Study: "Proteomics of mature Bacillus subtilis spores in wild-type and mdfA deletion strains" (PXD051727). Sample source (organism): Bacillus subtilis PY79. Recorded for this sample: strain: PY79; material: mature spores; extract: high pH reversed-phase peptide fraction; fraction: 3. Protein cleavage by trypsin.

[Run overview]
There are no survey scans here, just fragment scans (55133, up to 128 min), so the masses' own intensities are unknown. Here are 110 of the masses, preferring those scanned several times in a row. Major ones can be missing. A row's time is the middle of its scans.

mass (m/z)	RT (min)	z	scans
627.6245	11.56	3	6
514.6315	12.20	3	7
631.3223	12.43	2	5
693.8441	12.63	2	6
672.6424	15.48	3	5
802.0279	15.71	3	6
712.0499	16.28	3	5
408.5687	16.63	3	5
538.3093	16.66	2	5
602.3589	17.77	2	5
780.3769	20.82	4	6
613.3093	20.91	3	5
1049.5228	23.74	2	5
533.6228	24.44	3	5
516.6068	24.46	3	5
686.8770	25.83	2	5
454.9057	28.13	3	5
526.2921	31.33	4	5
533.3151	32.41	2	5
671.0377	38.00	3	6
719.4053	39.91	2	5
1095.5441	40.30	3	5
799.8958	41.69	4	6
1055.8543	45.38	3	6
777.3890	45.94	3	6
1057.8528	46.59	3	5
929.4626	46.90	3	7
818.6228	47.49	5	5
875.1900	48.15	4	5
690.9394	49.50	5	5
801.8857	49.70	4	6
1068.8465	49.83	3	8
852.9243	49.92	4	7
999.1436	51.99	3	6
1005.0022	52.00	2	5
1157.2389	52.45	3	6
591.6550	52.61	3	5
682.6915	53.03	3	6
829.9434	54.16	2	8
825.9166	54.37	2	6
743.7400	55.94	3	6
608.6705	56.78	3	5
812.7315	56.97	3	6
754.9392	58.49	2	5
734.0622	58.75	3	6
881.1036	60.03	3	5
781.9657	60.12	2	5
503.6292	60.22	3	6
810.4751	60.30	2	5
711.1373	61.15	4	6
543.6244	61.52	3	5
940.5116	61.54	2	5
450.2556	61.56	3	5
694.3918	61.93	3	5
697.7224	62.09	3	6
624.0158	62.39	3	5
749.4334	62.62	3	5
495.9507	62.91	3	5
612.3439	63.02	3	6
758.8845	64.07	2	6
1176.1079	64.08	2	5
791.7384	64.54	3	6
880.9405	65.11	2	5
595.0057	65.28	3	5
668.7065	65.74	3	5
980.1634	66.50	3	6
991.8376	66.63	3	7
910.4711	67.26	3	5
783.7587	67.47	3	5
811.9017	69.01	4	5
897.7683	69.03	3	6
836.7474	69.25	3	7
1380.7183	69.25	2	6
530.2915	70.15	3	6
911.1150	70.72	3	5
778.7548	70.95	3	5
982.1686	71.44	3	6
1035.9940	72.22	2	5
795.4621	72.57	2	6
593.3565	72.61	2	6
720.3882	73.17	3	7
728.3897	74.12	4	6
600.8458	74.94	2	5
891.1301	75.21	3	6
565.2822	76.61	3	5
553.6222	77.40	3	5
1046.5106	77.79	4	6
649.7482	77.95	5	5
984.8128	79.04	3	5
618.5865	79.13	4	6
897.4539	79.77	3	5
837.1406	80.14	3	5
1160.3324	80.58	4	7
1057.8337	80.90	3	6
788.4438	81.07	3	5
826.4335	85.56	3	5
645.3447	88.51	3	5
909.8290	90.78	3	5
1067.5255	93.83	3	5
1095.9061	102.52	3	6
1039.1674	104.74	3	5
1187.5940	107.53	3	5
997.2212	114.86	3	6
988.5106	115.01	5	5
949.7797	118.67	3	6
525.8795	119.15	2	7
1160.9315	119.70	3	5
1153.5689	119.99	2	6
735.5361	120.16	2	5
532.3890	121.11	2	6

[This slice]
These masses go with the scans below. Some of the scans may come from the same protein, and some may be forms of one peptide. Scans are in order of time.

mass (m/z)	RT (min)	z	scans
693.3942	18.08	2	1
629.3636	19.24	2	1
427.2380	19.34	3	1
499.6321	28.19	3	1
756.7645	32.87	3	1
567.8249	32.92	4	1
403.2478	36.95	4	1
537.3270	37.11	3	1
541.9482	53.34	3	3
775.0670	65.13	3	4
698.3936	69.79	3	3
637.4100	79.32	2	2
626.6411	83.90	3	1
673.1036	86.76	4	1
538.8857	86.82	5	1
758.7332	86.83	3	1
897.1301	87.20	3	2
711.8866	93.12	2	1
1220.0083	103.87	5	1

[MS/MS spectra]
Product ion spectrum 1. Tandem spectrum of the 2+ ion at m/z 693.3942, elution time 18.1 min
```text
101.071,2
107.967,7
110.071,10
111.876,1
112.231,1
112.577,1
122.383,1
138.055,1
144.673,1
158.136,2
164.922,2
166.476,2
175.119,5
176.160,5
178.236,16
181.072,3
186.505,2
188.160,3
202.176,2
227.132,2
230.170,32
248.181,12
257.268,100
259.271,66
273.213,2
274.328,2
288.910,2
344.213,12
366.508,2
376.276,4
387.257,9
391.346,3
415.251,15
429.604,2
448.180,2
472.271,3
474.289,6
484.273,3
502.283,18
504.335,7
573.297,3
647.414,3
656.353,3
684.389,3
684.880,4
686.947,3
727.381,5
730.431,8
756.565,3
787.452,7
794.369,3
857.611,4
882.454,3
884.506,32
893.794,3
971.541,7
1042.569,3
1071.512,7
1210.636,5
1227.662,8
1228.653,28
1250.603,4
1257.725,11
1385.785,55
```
Interpreted peaks: 504.335 [y2], 730.431 [y4], 787.452 [y5], 884.506 [y6], 971.541 [y7], 1042.569 [y8], 344.213 [b1], 415.251 [b2], 502.283 [b3], 656.353 [b5], 882.454 [b7], 484.273 [b3-H2O], 387.257 [a2], 474.289 [a3], 684.389 [prec-H2O^2], 684.880 [prec-NH3^2], 1385.785 [prec], 101.071 [immonium Q], 230.170 [cleaved tag]
Top hit: (tmt)-NASPGPEK(tmt)Q
Posterior probability: 0.99

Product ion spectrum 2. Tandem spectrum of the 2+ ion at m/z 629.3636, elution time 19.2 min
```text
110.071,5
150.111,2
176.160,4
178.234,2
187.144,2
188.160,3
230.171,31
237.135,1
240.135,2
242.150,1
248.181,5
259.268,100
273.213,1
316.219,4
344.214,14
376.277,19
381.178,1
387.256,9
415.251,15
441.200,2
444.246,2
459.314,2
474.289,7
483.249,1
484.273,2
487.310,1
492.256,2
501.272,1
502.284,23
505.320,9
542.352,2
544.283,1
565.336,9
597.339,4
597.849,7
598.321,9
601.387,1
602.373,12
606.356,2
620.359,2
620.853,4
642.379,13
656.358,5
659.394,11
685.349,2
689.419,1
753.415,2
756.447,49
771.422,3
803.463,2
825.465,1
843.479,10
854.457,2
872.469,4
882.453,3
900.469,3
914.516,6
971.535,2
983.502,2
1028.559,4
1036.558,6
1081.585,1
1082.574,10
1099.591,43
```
Relative to scan 1, the neutral mass is about 128.06 Da lighter. Shared peaks include that scan's b1, b2, b3, b5 and b7. Shifted by that mass: that scan's y2 to 376.277 (y1 here), y4 to 602.373 (y3 here), y5 to 659.394 (y4 here), y6 to 756.447 (y5 here), y7 to 843.479 (y6 here).
Interpreted peaks: 376.277 [y1], 505.320 [y2], 602.373 [y3], 659.394 [y4], 756.447 [y5], 843.479 [y6], 914.516 [y7], 344.214 [b1], 415.251 [b2], 502.284 [b3], 656.358 [b5], 753.415 [b6], 882.453 [b7], 487.310 [y2-H2O], 825.465 [y6-H2O], 484.273 [b3-H2O], 316.219 [a1], 387.256 [a2], 474.289 [a3], 854.457 [a7], 620.359 [prec-H2O^2], 620.853 [prec-NH3^2], 381.178 [internal PGPE], 230.171 [cleaved tag]
Top hit: (tmt)-NASPGPEK(tmt)
Posterior probability: 0.99

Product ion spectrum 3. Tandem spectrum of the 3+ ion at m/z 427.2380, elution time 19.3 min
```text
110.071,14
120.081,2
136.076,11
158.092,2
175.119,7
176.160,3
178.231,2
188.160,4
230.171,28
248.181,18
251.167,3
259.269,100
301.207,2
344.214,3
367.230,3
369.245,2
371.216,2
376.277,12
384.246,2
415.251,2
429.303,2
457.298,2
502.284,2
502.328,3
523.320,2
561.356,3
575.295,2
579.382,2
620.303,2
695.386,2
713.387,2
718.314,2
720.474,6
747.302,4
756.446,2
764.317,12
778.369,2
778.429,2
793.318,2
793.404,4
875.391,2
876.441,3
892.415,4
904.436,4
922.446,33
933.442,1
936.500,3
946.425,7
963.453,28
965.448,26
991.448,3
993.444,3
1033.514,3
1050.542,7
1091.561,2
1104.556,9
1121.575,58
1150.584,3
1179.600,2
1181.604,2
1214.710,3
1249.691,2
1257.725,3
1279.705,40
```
Interpreted peaks: 376.277 [y1], 778.429 [y5], 936.500 [y7], 344.214 [b1], 415.251 [b2], 502.284 [b3], 904.436 [b7], 876.441 [a7], 1279.705 [prec], 230.171 [cleaved tag]
Top hit: (tmt)-NASPGPEK(tmt) plus a sodium ion in place of a proton (+21.982 Da), site not determined
Posterior probability: 0.25
Runners-up: (tmt)-ANSNNSSK(tmt) [0.05]; something unlisted [0.70]
More than one peptide fits the precursor and some of the fragments.

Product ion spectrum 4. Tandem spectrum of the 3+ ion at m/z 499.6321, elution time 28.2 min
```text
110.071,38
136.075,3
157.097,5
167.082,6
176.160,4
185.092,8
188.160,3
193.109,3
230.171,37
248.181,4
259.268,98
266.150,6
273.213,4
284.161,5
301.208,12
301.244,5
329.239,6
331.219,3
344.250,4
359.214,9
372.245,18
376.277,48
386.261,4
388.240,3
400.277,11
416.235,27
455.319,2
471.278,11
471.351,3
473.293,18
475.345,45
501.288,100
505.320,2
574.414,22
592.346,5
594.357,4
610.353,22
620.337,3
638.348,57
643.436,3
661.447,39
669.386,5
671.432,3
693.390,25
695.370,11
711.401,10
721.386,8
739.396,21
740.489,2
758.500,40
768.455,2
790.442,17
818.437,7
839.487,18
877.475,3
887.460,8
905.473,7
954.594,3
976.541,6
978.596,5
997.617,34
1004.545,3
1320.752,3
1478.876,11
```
Interpreted peaks: 376.277 [y1], 475.345 [y2], 574.414 [y3], 661.447 [y4], 758.500 [y5], 301.208 [b1], 372.245 [b2], 501.288 [b3], 638.348 [b4], 739.396 [b5], 643.436 [y4-H2O], 740.489 [y5-H2O], 978.596 [y7-H2O], 620.337 [b4-H2O], 721.386 [b5-H2O], 818.437 [b6-H2O], 905.473 [b7-H2O], 1004.545 [b8-H2O], 273.213 [a1], 344.250 [a2], 473.293 [a3], 610.353 [a4], 711.401 [a5], 157.097 [internal PS-CO], 167.082 [internal PS-H2O], 185.092 [internal PS], 266.150 [internal PSV-H2O], 284.161 [internal PSV], 110.071 [immonium H], 230.171 [cleaved tag]
Top hit: (tmt)-AAEHTPSVVK(tmt)
Posterior probability: 0.99

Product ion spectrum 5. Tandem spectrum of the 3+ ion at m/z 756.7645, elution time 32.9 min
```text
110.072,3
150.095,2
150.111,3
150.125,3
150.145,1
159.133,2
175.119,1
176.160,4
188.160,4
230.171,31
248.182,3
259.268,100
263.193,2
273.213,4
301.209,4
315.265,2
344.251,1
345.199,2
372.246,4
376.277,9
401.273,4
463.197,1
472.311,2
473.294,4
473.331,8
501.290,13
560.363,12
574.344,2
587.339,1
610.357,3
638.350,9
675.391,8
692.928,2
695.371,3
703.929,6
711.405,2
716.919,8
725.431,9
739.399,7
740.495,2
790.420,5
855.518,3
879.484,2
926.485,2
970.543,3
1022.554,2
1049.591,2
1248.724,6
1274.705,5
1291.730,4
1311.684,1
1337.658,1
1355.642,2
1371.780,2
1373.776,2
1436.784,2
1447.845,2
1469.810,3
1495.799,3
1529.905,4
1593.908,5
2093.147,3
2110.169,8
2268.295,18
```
Compared with scan 4, this peptide measures about 771.40 Da heavier. Shared peaks include that scan's b1, b2, b3, b4, b5 and y1. Shifted by that mass: that scan's y5 to 1529.905 (y10 here).
Interpreted peaks: 376.277 [y1], 473.331 [y2], 560.363 [y3], 675.391 [y4], 790.420 [y5], 574.344 [y6^2], 1529.905 [y10], 301.209 [b1], 372.246 [b2], 501.290 [b3], 638.350 [b4], 739.399 [b5], 1022.554 [b8], 1593.908 [b11], 273.213 [a1], 344.251 [a2], 473.294 [a3], 610.357 [a4], 711.405 [a5], 2268.295 [prec], 740.495 [internal PSVVK(tmt)], 855.518 [internal PSVVK(tmt)N(deam)], 110.072 [immonium H], 230.171 [cleaved tag]
Top hit: (tmt)-AAEHTPSVVK(tmt)N(deam)DSPK(tmt)
Posterior probability: 0.99

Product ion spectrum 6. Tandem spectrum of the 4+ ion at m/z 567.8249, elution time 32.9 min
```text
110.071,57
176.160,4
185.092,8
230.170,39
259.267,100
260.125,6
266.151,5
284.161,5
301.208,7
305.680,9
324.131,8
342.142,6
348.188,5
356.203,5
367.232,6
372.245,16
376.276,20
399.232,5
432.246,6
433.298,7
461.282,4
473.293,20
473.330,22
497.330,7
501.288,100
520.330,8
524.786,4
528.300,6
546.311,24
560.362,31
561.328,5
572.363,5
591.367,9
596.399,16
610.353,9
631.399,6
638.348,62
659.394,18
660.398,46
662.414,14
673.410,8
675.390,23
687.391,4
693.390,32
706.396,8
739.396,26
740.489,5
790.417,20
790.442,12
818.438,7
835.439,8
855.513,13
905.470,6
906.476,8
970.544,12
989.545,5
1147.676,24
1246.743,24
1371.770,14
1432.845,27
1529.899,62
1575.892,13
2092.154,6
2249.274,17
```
Same neutral mass as scan 5, at another charge and at about the same time. The peaks in common include scan 5's b4, b5, y1, y2, y3, y4, y5 and y10.
Interpreted peaks: 376.276 [y1], 473.330 [y2], 560.362 [y3], 675.390 [y4], 790.417 [y5], 1147.676 [y6], 1246.743 [y7], 673.410 [y8^2], 1432.845 [y9], 1529.899 [y10], 301.208 [b1], 372.245 [b2], 501.288 [b3], 638.348 [b4], 739.396 [b5], 818.438 [b6-H2O], 905.470 [b7-H2O], 1575.892 [b11-H2O], 473.293 [a3], 610.353 [a4], 185.092 [internal PS], 266.151 [internal PSV-H2O], 284.161 [internal PSV], 572.363 [internal VK(tmt)N(deam)], 687.391 [internal VK(tmt)N(deam)D], 740.489 [internal PSVVK(tmt)], 855.513 [internal PSVVK(tmt)N(deam)], 110.071 [immonium H], 230.170 [cleaved tag]
Top hit: (tmt)-AAEHTPSVVK(tmt)N(deam)DSPK(tmt)
Posterior probability: 0.99

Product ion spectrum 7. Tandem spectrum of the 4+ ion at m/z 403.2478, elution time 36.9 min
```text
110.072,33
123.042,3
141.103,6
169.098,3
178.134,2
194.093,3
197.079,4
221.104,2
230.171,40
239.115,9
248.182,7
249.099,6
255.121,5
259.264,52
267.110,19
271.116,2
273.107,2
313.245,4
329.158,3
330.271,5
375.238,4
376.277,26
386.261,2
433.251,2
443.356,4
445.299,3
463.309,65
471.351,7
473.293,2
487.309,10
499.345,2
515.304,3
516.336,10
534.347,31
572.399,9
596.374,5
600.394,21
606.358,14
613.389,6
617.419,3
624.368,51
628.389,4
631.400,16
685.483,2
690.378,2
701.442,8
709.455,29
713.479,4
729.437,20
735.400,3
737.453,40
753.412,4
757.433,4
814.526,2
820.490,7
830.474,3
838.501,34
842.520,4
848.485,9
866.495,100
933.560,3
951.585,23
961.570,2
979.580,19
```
Interpreted peaks: 376.277 [y1], 463.309 [y2], 534.347 [y3], 631.400 [y4], 267.110 [b2], 624.368 [b3], 737.453 [b4], 866.495 [b5], 979.580 [b6], 445.299 [y2-H2O], 516.336 [y3-H2O], 613.389 [y4-H2O], 249.099 [b2-H2O], 606.358 [b3-H2O], 848.485 [b5-H2O], 961.570 [b6-H2O], 239.115 [a2], 596.374 [a3], 709.455 [a4], 838.501 [a5], 951.585 [a6], 141.103 [internal PA-CO], 169.098 [internal PA], 443.356 [internal K(tmt)L-CO], 471.351 [internal K(tmt)L], 487.309 [internal EK(tmt)], 600.394 [internal EK(tmt)L], 713.479 [internal K(tmt)LEI], 729.437 [internal EK(tmt)LE], 110.072 [immonium H], 230.171 [cleaved tag]
Top hit: HEK(tmt)LEIPASK(tmt)
Posterior probability: 0.99

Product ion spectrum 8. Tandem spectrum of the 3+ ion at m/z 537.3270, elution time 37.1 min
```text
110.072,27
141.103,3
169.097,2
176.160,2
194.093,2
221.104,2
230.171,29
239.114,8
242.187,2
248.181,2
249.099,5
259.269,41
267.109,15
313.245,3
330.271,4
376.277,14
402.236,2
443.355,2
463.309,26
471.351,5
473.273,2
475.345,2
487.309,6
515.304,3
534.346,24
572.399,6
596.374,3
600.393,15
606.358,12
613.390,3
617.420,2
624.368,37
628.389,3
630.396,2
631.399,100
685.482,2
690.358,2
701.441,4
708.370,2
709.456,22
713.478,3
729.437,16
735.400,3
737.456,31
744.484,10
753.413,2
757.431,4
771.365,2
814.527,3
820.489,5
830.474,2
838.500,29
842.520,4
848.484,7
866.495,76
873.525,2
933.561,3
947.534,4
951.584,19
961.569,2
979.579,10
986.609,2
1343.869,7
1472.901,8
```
The same neutral mass as scan 7, at another charge and at about the same time. Recurring here: scan 7's b3, b4, b5, b6, y1, y2, y3 and y4.
Interpreted peaks: 376.277 [y1], 463.309 [y2], 534.346 [y3], 631.399 [y4], 744.484 [y5], 873.525 [y6], 986.609 [y7], 1343.869 [y8], 1472.901 [y9], 267.109 [b2], 624.368 [b3], 737.456 [b4], 866.495 [b5], 979.579 [b6], 613.390 [y4-H2O], 249.099 [b2-H2O], 606.358 [b3-H2O], 848.484 [b5-H2O], 961.569 [b6-H2O], 239.114 [a2], 596.374 [a3], 709.456 [a4], 838.500 [a5], 951.584 [a6], 141.103 [internal PA-CO], 169.097 [internal PA], 443.355 [internal K(tmt)L-CO], 471.351 [internal K(tmt)L], 487.309 [internal EK(tmt)], 600.393 [internal EK(tmt)L], 713.478 [internal K(tmt)LEI], 729.437 [internal EK(tmt)LE], 110.072 [immonium H], 230.171 [cleaved tag]
Top hit: HEK(tmt)LEIPASK(tmt)
Posterior probability: 0.99

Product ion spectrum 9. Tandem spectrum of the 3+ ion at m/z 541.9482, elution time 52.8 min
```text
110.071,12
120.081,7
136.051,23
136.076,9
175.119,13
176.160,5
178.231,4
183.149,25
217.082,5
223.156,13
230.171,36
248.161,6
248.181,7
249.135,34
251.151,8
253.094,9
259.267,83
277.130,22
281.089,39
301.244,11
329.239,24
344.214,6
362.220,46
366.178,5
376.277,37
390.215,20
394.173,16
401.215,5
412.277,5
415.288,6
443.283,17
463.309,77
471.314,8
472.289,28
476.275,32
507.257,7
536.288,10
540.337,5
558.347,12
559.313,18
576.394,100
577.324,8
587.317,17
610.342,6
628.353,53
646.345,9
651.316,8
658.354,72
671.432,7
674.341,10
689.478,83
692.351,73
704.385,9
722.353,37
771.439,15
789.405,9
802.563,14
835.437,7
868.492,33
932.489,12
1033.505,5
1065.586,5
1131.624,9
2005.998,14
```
Interpreted peaks: 175.119 [y1], 536.288 [y4], 651.316 [y5], 722.353 [y6], 835.437 [y7], 932.489 [y8], 329.239 [b1], 476.275 [b2], 577.324 [b3], 692.351 [b4], 789.405 [b5], 472.289 [y4-CH4SO], 587.317 [y5-CH4SO], 658.354 [y6-CH4SO], 771.439 [y7-CH4SO], 868.492 [y8-CH4SO], 412.277 [b2-CH4SO], 559.313 [b3-H2O], 628.353 [b4-CH4SO], 674.341 [b4-H2O], 301.244 [a1], 230.171 [cleaved tag]
Top hit: (tmt)-VM(ox)TDPIADM(ox)LTR
Posterior probability: 0.99

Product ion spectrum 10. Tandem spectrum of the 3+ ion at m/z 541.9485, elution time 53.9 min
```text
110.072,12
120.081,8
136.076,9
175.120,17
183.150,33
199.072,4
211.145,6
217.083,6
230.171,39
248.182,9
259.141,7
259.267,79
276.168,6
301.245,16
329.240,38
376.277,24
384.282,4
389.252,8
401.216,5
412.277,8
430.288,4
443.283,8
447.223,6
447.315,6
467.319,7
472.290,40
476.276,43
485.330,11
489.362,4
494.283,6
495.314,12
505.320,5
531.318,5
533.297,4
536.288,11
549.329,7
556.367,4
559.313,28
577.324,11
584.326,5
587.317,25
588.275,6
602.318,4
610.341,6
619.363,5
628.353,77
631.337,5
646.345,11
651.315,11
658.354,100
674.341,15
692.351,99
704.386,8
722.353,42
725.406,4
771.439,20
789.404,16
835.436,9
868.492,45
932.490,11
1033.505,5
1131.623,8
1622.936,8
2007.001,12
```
The same precursor as scan 9. Recurring here: that scan's b4, b5, y1, y4, y5, y6, y7 and y8.
Interpreted peaks: 175.120 [y1], 276.168 [y2], 389.252 [y3], 536.288 [y4], 651.315 [y5], 722.353 [y6], 835.436 [y7], 932.490 [y8], 329.240 [b1], 476.276 [b2], 577.324 [b3], 692.351 [b4], 789.404 [b5], 259.141 [y2-NH3], 472.290 [y4-CH4SO], 587.317 [y5-CH4SO], 658.354 [y6-CH4SO], 771.439 [y7-CH4SO], 868.492 [y8-CH4SO], 412.277 [b2-CH4SO], 559.313 [b3-H2O], 628.353 [b4-CH4SO], 674.341 [b4-H2O], 725.406 [b5-CH4SO], 301.245 [a1], 549.329 [a3], 230.171 [cleaved tag]
Top hit: (tmt)-VM(ox)TDPIADM(ox)LTR
Posterior probability: 0.99

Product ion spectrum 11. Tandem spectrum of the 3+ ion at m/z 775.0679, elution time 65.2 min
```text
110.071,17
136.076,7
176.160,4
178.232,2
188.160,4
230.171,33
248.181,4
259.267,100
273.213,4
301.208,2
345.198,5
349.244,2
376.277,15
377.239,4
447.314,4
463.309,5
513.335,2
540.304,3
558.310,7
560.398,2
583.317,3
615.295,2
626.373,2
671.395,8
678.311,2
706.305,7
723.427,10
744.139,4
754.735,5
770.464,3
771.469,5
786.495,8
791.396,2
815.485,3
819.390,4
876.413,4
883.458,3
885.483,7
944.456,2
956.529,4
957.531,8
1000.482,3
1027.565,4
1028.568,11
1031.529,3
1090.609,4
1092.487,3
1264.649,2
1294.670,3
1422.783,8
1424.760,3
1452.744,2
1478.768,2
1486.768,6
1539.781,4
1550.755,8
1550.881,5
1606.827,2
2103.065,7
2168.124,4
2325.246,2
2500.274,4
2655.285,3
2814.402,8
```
Interpreted peaks: 376.277 [y1], 463.309 [y2], 626.373 [y3], 723.427 [y4], 883.458 [y5], 301.208 [b1], 558.310 [b3], 671.395 [b4], 770.464 [b5], 885.483 [b6], 956.529 [b7], 1027.565 [b8], 540.304 [b3-H2O], 273.213 [a1], 110.071 [immonium H], 136.076 [immonium Y], 230.171 [cleaved tag]
Top hit: (tmt)-AQELVN(deam)AAHEFC(cam)PYSK(tmt)
Posterior probability: 0.99

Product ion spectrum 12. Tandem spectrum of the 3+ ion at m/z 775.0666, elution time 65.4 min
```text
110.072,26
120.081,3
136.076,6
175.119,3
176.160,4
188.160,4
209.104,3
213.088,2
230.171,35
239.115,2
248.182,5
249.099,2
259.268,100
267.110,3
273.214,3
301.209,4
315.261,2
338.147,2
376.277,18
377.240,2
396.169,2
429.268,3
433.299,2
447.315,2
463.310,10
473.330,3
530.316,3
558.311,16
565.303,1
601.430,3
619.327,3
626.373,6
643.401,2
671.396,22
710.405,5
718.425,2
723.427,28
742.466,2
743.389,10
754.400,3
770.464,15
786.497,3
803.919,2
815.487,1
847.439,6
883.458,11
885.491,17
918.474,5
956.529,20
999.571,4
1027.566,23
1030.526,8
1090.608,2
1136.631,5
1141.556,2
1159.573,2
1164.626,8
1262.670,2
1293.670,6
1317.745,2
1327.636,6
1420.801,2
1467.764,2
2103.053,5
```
Same precursor as scan 11 and at about the same time. The peaks in common include that scan's b6, b7, b8, y1, y2, y3, y4 and y5.
Interpreted peaks: 376.277 [y1], 463.310 [y2], 626.373 [y3], 723.427 [y4], 883.458 [y5], 1030.526 [y6], 1159.573 [y7], 301.209 [b1], 429.268 [b2], 558.311 [b3], 671.396 [b4], 770.464 [b5], 885.491 [b6], 956.529 [b7], 1027.566 [b8], 1164.626 [b9], 1293.670 [b10], 1141.556 [y7-H2O], 273.214 [a1], 530.316 [a3], 643.401 [a4], 742.466 [a5], 999.571 [a8], 1136.631 [a9], 209.104 [internal AH], 239.115 [internal HE-CO], 249.099 [internal HE-H2O], 267.110 [internal HE], 338.147 [internal AHE], 110.072 [immonium H], 120.081 [immonium F], 136.076 [immonium Y], 230.171 [cleaved tag]
Top hit: (tmt)-AQELVN(deam)AAHEFC(cam)PYSK(tmt)
Posterior probability: 0.99

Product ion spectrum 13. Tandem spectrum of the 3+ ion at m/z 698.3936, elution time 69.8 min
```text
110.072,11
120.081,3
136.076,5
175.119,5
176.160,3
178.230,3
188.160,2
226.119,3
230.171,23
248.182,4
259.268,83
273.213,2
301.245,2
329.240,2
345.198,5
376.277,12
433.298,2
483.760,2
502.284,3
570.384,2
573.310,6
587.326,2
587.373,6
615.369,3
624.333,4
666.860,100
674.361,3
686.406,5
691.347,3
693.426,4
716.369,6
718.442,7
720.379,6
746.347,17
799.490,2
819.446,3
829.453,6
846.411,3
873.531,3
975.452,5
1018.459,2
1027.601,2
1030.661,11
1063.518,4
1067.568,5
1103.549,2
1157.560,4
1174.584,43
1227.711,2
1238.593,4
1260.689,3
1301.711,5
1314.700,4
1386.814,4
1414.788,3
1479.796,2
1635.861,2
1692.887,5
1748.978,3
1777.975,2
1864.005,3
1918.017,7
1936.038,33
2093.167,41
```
Interpreted peaks: 175.119 [y1], 1030.661 [y7], 1748.978 [y13], 345.198 [b1], 573.310 [b3], 720.379 [b4], 819.446 [b5], 1063.518 [b7], 1635.861 [b10], 1692.887 [b11], 2093.167 [prec], 120.081 [immonium F], 230.171 [cleaved tag]
Top hit: (tmt)-DVEFVEDSK(tmt)QGIIR
Posterior probability: 0.90

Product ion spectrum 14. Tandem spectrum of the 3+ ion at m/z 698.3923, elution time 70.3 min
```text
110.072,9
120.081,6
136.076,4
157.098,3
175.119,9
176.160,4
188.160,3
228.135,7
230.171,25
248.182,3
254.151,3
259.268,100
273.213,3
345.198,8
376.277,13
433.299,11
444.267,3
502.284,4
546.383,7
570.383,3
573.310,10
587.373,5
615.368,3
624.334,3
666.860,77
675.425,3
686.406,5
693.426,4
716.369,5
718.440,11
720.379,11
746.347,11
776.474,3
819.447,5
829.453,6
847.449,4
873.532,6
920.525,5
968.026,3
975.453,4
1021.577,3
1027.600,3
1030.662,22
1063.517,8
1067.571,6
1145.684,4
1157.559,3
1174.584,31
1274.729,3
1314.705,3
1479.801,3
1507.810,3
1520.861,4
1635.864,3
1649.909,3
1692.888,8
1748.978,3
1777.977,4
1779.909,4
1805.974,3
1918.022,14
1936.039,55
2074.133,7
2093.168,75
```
The same precursor as scan 13. Recurring here: scan 13's b4, b5, b7, b10, b11, y1, y7 and y13.
Interpreted peaks: 175.119 [y1], 1030.662 [y7], 1145.684 [y8], 1274.729 [y9], 1520.861 [y11], 1649.909 [y12], 1748.978 [y13], 345.198 [b1], 444.267 [b2], 573.310 [b3], 720.379 [b4], 819.447 [b5], 1063.517 [b7], 1507.810 [b9], 1635.864 [b10], 1692.888 [b11], 1805.974 [b12], 1777.977 [a12], 2093.168 [prec], 120.081 [immonium F], 230.171 [cleaved tag]
Top hit: (tmt)-DVEFVEDSK(tmt)QGIIR
Posterior probability: 0.99

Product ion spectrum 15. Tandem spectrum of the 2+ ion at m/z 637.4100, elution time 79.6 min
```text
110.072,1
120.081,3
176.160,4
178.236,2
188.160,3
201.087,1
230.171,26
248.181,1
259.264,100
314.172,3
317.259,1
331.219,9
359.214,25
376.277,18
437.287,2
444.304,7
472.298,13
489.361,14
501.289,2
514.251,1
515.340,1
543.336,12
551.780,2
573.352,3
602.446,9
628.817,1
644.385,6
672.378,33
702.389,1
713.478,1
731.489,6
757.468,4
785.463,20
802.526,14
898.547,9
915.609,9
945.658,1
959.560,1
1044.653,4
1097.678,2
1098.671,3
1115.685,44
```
Interpreted peaks: 376.277 [y1], 489.361 [y2], 602.446 [y3], 731.489 [y4], 802.526 [y5], 915.609 [y6], 359.214 [b1], 472.298 [b2], 543.336 [b3], 672.378 [b4], 785.463 [b5], 898.547 [b6], 713.478 [y4-H2O], 331.219 [a1], 444.304 [a2], 515.340 [a3], 644.385 [a4], 757.468 [a5], 201.087 [internal AE], 314.172 [internal IAE], 230.171 [cleaved tag]
Top hit: (tmt)-EIAEILK(tmt)
Posterior probability: 0.99

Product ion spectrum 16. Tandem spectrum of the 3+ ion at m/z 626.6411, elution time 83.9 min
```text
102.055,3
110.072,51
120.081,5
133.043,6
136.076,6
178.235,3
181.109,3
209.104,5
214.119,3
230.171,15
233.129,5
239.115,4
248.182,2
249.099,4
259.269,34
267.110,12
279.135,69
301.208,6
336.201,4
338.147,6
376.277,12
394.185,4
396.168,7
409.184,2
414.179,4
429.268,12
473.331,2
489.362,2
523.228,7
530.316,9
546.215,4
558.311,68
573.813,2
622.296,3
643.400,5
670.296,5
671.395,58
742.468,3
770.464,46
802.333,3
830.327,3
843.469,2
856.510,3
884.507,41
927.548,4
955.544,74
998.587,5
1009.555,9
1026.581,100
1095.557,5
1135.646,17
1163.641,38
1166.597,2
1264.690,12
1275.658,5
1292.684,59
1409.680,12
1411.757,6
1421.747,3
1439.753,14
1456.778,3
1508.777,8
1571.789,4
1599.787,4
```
Compared with scan 12, the neutral mass is about 445.28 Da lighter. Recurring here: scan 12's b1, b2, b3, b4 and b5.
Interpreted peaks: 279.135 [y2], 301.208 [b1], 429.268 [b2], 558.311 [b3], 671.395 [b4], 770.464 [b5], 884.507 [b6], 955.544 [b7], 1026.581 [b8], 1163.641 [b9], 1292.684 [b10], 1439.753 [b11], 1599.787 [b12], 546.215 [y9-NH3^2], 1009.555 [b8-NH3], 573.813 [b9-NH3^2], 1275.658 [b10-NH3], 1421.747 [b11-H2O], 530.316 [a3], 643.400 [a4], 742.468 [a5], 856.510 [a6], 927.548 [a7], 998.587 [a8], 1135.646 [a9], 1264.690 [a10], 1411.757 [a11], 1571.789 [a12], 181.109 [internal AH-CO], 209.104 [internal AH], 214.119 [internal VN], 239.115 [internal HE-CO], 249.099 [internal HE-H2O], 267.110 [internal HE], 338.147 [internal AHE], 394.185 [internal NAAH], 396.168 [internal HEF-H2O], 409.184 [internal AAHE], 414.179 [internal HEF], 102.055 [immonium E], 110.072 [immonium H], 120.081 [immonium F], 133.043 [immonium C(cam)], 136.076 [immonium Y], 230.171 [cleaved tag]
Top hit: (tmt)-AQELVNAAHEFC(cam)PY
Posterior probability: 0.99

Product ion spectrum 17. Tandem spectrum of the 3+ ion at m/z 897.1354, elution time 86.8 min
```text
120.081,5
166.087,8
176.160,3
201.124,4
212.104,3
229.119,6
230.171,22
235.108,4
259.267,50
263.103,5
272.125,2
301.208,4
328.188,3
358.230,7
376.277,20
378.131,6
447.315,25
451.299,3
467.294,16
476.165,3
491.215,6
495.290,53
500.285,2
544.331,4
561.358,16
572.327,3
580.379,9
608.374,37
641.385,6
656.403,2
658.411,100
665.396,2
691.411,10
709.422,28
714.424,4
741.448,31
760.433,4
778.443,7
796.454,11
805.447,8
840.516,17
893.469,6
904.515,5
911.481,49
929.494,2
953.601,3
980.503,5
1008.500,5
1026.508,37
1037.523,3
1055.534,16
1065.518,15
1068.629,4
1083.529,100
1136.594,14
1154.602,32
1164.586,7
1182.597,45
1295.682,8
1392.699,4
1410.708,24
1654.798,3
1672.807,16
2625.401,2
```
Interpreted peaks: 376.277 [y1], 447.315 [y2], 561.358 [y3], 658.411 [y4], 805.447 [y5], 904.515 [y6], 301.208 [b1], 358.230 [b2], 495.290 [b3], 608.374 [b4], 709.422 [b5], 796.454 [b6], 911.481 [b7], 1026.508 [b8], 1083.529 [b9], 1182.597 [b10], 1295.682 [b11], 1410.708 [b12], 1672.807 [b14], 544.331 [y3-NH3], 641.385 [y4-NH3], 741.448 [y5-CH4SO], 840.516 [y6-CH4SO], 953.601 [y7-CH4SO], 1068.629 [y8-CH4SO], 691.411 [b5-H2O], 778.443 [b6-H2O], 893.469 [b7-H2O], 1008.500 [b8-H2O], 1065.518 [b9-H2O], 1164.586 [b10-H2O], 1392.699 [b12-H2O], 1654.798 [b14-H2O], 467.294 [a3], 580.379 [a4], 1055.534 [a9], 1154.602 [a10], 201.124 [internal LD-CO], 212.104 [internal PN], 229.119 [internal LD], 235.108 [internal DF-CO], 263.103 [internal DF], 272.125 [internal DGV], 328.188 [internal VLD], 378.131 [internal DFD], 491.215 [internal LDFD], 120.081 [immonium F], 230.171 [cleaved tag]
Top hit: (tmt)-AGHITSDDGVLDFDIVM(ox)PNAK(tmt)
Posterior probability: 0.99

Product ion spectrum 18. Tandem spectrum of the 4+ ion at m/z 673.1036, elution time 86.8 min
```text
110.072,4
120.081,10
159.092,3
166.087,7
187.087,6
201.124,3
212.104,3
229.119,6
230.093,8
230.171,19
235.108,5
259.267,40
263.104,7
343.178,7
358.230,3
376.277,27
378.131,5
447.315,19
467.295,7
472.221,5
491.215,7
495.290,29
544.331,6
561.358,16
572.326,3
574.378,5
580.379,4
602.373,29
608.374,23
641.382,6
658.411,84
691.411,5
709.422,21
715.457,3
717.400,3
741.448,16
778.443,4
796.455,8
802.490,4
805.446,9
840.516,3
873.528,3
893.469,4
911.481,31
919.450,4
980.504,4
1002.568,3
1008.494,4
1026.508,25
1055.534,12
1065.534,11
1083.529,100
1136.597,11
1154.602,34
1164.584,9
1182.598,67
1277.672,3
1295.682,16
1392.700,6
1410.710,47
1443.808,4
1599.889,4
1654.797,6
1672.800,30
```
Same neutral mass as scan 17, in a different charge state and at about the same time. Recurring here: scan 17's b11, b12, b14, y1, y2, y3, y4 and y5.
Interpreted peaks: 376.277 [y1], 447.315 [y2], 561.358 [y3], 658.411 [y4], 805.446 [y5], 358.230 [b2], 495.290 [b3], 608.374 [b4], 709.422 [b5], 796.455 [b6], 911.481 [b7], 1026.508 [b8], 1083.529 [b9], 1182.598 [b10], 1295.682 [b11], 1410.710 [b12], 1672.800 [b14], 544.331 [y3-NH3], 641.382 [y4-NH3], 741.448 [y5-CH4SO], 840.516 [y6-CH4SO], 1443.808 [y11-CH4SO], 1599.889 [y13-CH4SO], 691.411 [b5-H2O], 778.443 [b6-H2O], 893.469 [b7-H2O], 1008.494 [b8-H2O], 1164.584 [b10-H2O], 1277.672 [b11-H2O], 1392.700 [b12-H2O], 1654.797 [b14-H2O], 467.295 [a3], 580.379 [a4], 1055.534 [a9], 1154.602 [a10], 201.124 [internal LD-CO], 212.104 [internal PN], 229.119 [internal LD], 235.108 [internal DF-CO], 263.104 [internal DF], 378.131 [internal DFD], 491.215 [internal LDFD], 110.072 [immonium H], 120.081 [immonium F], 230.171 [cleaved tag]
Top hit: (tmt)-AGHITSDDGVLDFDIVM(ox)PNAK(tmt)
Posterior probability: 0.99

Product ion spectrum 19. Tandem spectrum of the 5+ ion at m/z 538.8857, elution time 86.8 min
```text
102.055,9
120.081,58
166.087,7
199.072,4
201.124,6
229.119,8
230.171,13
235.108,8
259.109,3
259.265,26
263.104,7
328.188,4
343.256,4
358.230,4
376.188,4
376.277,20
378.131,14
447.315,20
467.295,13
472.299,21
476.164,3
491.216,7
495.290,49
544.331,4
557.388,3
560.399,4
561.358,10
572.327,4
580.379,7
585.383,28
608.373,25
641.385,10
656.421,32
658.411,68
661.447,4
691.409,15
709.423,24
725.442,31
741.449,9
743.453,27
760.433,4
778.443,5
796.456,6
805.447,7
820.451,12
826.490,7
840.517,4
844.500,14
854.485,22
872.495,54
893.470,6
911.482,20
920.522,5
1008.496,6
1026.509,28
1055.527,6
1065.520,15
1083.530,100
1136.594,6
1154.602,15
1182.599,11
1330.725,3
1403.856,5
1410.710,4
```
Interpreted peaks: 376.277 [y1], 447.315 [y2], 561.358 [y3], 658.411 [y4], 805.447 [y5], 358.230 [b2], 495.290 [b3], 608.373 [b4], 709.423 [b5], 796.456 [b6], 911.482 [b7], 1026.509 [b8], 1083.530 [b9], 1182.599 [b10], 1410.710 [b12], 544.331 [y3-NH3], 641.385 [y4-NH3], 741.449 [y5-CH4SO], 840.517 [y6-CH4SO], 1330.725 [y10-CH4SO], 691.409 [b5-H2O], 778.443 [b6-H2O], 893.470 [b7-H2O], 1008.496 [b8-H2O], 1065.520 [b9-H2O], 467.295 [a3], 580.379 [a4], 1154.602 [a10], 201.124 [internal LD-CO], 229.119 [internal LD], 235.108 [internal DF-CO], 263.104 [internal DF], 328.188 [internal VLD], 376.188 [internal LDF], 378.131 [internal DFD], 491.216 [internal LDFD], 120.081 [immonium F], 230.171 [cleaved tag]
Top hit: (tmt)-AGHITSDDGVLDFDIVM(ox)PNAK(tmt) as its M+1 isotope
Posterior probability: 0.99

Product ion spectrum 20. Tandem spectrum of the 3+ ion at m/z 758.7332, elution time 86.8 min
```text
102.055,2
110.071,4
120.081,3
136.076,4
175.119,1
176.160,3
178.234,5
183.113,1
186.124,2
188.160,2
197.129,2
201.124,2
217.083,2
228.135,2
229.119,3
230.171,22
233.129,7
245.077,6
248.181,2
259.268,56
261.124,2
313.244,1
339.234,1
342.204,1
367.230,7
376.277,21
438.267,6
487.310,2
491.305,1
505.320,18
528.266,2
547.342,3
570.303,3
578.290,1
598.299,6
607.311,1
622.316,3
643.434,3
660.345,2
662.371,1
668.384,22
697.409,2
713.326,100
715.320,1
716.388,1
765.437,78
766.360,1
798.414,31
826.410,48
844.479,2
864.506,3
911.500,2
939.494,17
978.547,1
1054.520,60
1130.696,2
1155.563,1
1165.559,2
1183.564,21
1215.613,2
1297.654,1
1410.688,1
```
Interpreted peaks: 376.277 [y1], 505.320 [y2], 668.384 [y3], 765.437 [y4], 864.506 [y5], 978.547 [y6], 367.230 [b1], 438.267 [b2], 598.299 [b3], 713.326 [b4], 826.410 [b5], 939.494 [b6], 1054.520 [b7], 1183.564 [b8], 1410.688 [b10], 487.310 [y2-H2O], 716.388 [y10-NH3^2], 1165.559 [b8-H2O], 339.234 [a1], 570.303 [a3], 798.414 [a5], 911.500 [a6], 1155.563 [a8], 197.129 [internal VP], 201.124 [internal DI-CO], 217.083 [internal DE-CO], 228.135 [internal LN], 229.119 [internal DI], 233.129 [internal PY-CO], 245.077 [internal DE], 261.124 [internal PY], 342.204 [internal DIL], 102.055 [immonium E], 110.071 [immonium H], 136.076 [immonium Y], 230.171 [cleaved tag]
Top hit: (tmt)-HAC(cam)DILDELNVPYEK(tmt)
Posterior probability: 0.99

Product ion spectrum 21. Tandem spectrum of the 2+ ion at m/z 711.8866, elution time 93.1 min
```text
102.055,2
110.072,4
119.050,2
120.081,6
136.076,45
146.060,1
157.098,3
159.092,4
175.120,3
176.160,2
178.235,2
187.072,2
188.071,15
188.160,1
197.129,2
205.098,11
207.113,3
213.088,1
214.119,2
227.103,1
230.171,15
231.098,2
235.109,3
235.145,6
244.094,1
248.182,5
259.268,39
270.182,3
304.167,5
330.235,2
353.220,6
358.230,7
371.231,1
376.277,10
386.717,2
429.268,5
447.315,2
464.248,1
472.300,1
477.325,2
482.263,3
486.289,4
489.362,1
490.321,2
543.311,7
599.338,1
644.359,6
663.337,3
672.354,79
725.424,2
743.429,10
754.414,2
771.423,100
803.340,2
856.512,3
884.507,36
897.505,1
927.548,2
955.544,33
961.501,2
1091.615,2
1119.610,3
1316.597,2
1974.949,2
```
Interpreted peaks: 205.098 [y1], 304.167 [y2], 358.230 [b1], 429.268 [b2], 486.289 [b3], 543.311 [b4], 672.354 [b5], 771.423 [b6], 884.507 [b7], 955.544 [b8], 330.235 [a1], 644.359 [a5], 743.429 [a6], 856.512 [a7], 927.548 [a8], 187.072 [internal GE], 207.113 [internal AY-CO], 235.109 [internal AY], 244.094 [internal GGE], 102.055 [immonium E], 136.076 [immonium Y], 159.092 [immonium W], 230.171 [cleaved tag]
Top hit: (tmt)-QAGGEVLAYVW as its M+1 isotope
Posterior probability: 0.99

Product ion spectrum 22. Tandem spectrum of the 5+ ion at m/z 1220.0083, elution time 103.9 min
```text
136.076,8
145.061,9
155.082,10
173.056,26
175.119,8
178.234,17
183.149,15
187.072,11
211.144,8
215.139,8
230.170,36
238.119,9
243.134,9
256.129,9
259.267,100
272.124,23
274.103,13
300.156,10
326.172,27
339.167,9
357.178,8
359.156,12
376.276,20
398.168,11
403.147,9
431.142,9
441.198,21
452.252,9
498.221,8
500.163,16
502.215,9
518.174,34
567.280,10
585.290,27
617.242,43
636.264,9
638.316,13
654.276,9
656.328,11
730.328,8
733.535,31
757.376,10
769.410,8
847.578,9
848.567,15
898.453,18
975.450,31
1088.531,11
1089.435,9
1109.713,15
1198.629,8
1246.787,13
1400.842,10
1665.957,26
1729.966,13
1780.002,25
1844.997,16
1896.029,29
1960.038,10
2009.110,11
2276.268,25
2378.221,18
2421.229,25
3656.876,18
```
Interpreted peaks: none made
Top hit: none found

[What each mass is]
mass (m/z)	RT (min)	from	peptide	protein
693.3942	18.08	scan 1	(tmt)-NASPGPEK(tmt)Q	yhcC
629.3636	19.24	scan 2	(tmt)-NASPGPEK(tmt)	yhcC
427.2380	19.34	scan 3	(tmt)-NASPGPEK(tmt) with a sodium ion in place of a proton (+21.982 Da); the site is not settled (only a guess)	yhcC, if the peptide is right
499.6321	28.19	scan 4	(tmt)-AAEHTPSVVK(tmt)	yhcC
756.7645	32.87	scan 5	(tmt)-AAEHTPSVVK(tmt)N(deam)DSPK(tmt)	yhcC
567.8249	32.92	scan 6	(tmt)-AAEHTPSVVK(tmt)N(deam)DSPK(tmt)	yhcC
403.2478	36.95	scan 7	HEK(tmt)LEIPASK(tmt)	rpsH
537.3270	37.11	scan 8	HEK(tmt)LEIPASK(tmt)	rpsH
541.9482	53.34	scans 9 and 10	(tmt)-VM(ox)TDPIADM(ox)LTR	rpsH
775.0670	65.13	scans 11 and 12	(tmt)-AQELVN(deam)AAHEFC(cam)PYSK(tmt)	ohrB
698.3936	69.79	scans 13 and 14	(tmt)-DVEFVEDSK(tmt)QGIIR	rpsH
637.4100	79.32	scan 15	(tmt)-EIAEILK(tmt)	rpsH
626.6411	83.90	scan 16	(tmt)-AQELVNAAHEFC(cam)PY	ohrB
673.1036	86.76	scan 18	(tmt)-AGHITSDDGVLDFDIVM(ox)PNAK(tmt)	ohrB
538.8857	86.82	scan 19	(tmt)-AGHITSDDGVLDFDIVM(ox)PNAK(tmt) as its M+1 isotope	ohrB
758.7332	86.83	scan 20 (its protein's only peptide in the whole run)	(tmt)-HAC(cam)DILDELNVPYEK(tmt)	purE (rests on one peptide)
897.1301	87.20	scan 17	(tmt)-AGHITSDDGVLDFDIVM(ox)PNAK(tmt)	ohrB
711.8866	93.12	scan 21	(tmt)-QAGGEVLAYVW as its M+1 isotope	rpsH
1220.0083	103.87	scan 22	unknown	-

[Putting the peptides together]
- Scans 1, 2, 4, 5 and 6: 4 peptides of Uncharacterized protein YhcC (yhcC, P54587). These scans cover residues 24-32 and 56-70 of its 124 residues. Scan 3 may belong here too.
- Scans 7, 8, 9, 10, 13, 14, 15 and 21: 5 peptides of Small ribosomal subunit protein uS8 (rpsH, P12879). These scans cover residues 2-13, 22-31, 35-41, 48-61 and 122-132 of its 132 residues.
- Scans 11, 12, 16, 17, 18 and 19: 3 peptides of Organic hydroperoxide resistance protein OhrB (ohrB, P80242). These scans cover residues 15-35 and 108-123 of its 136 residues.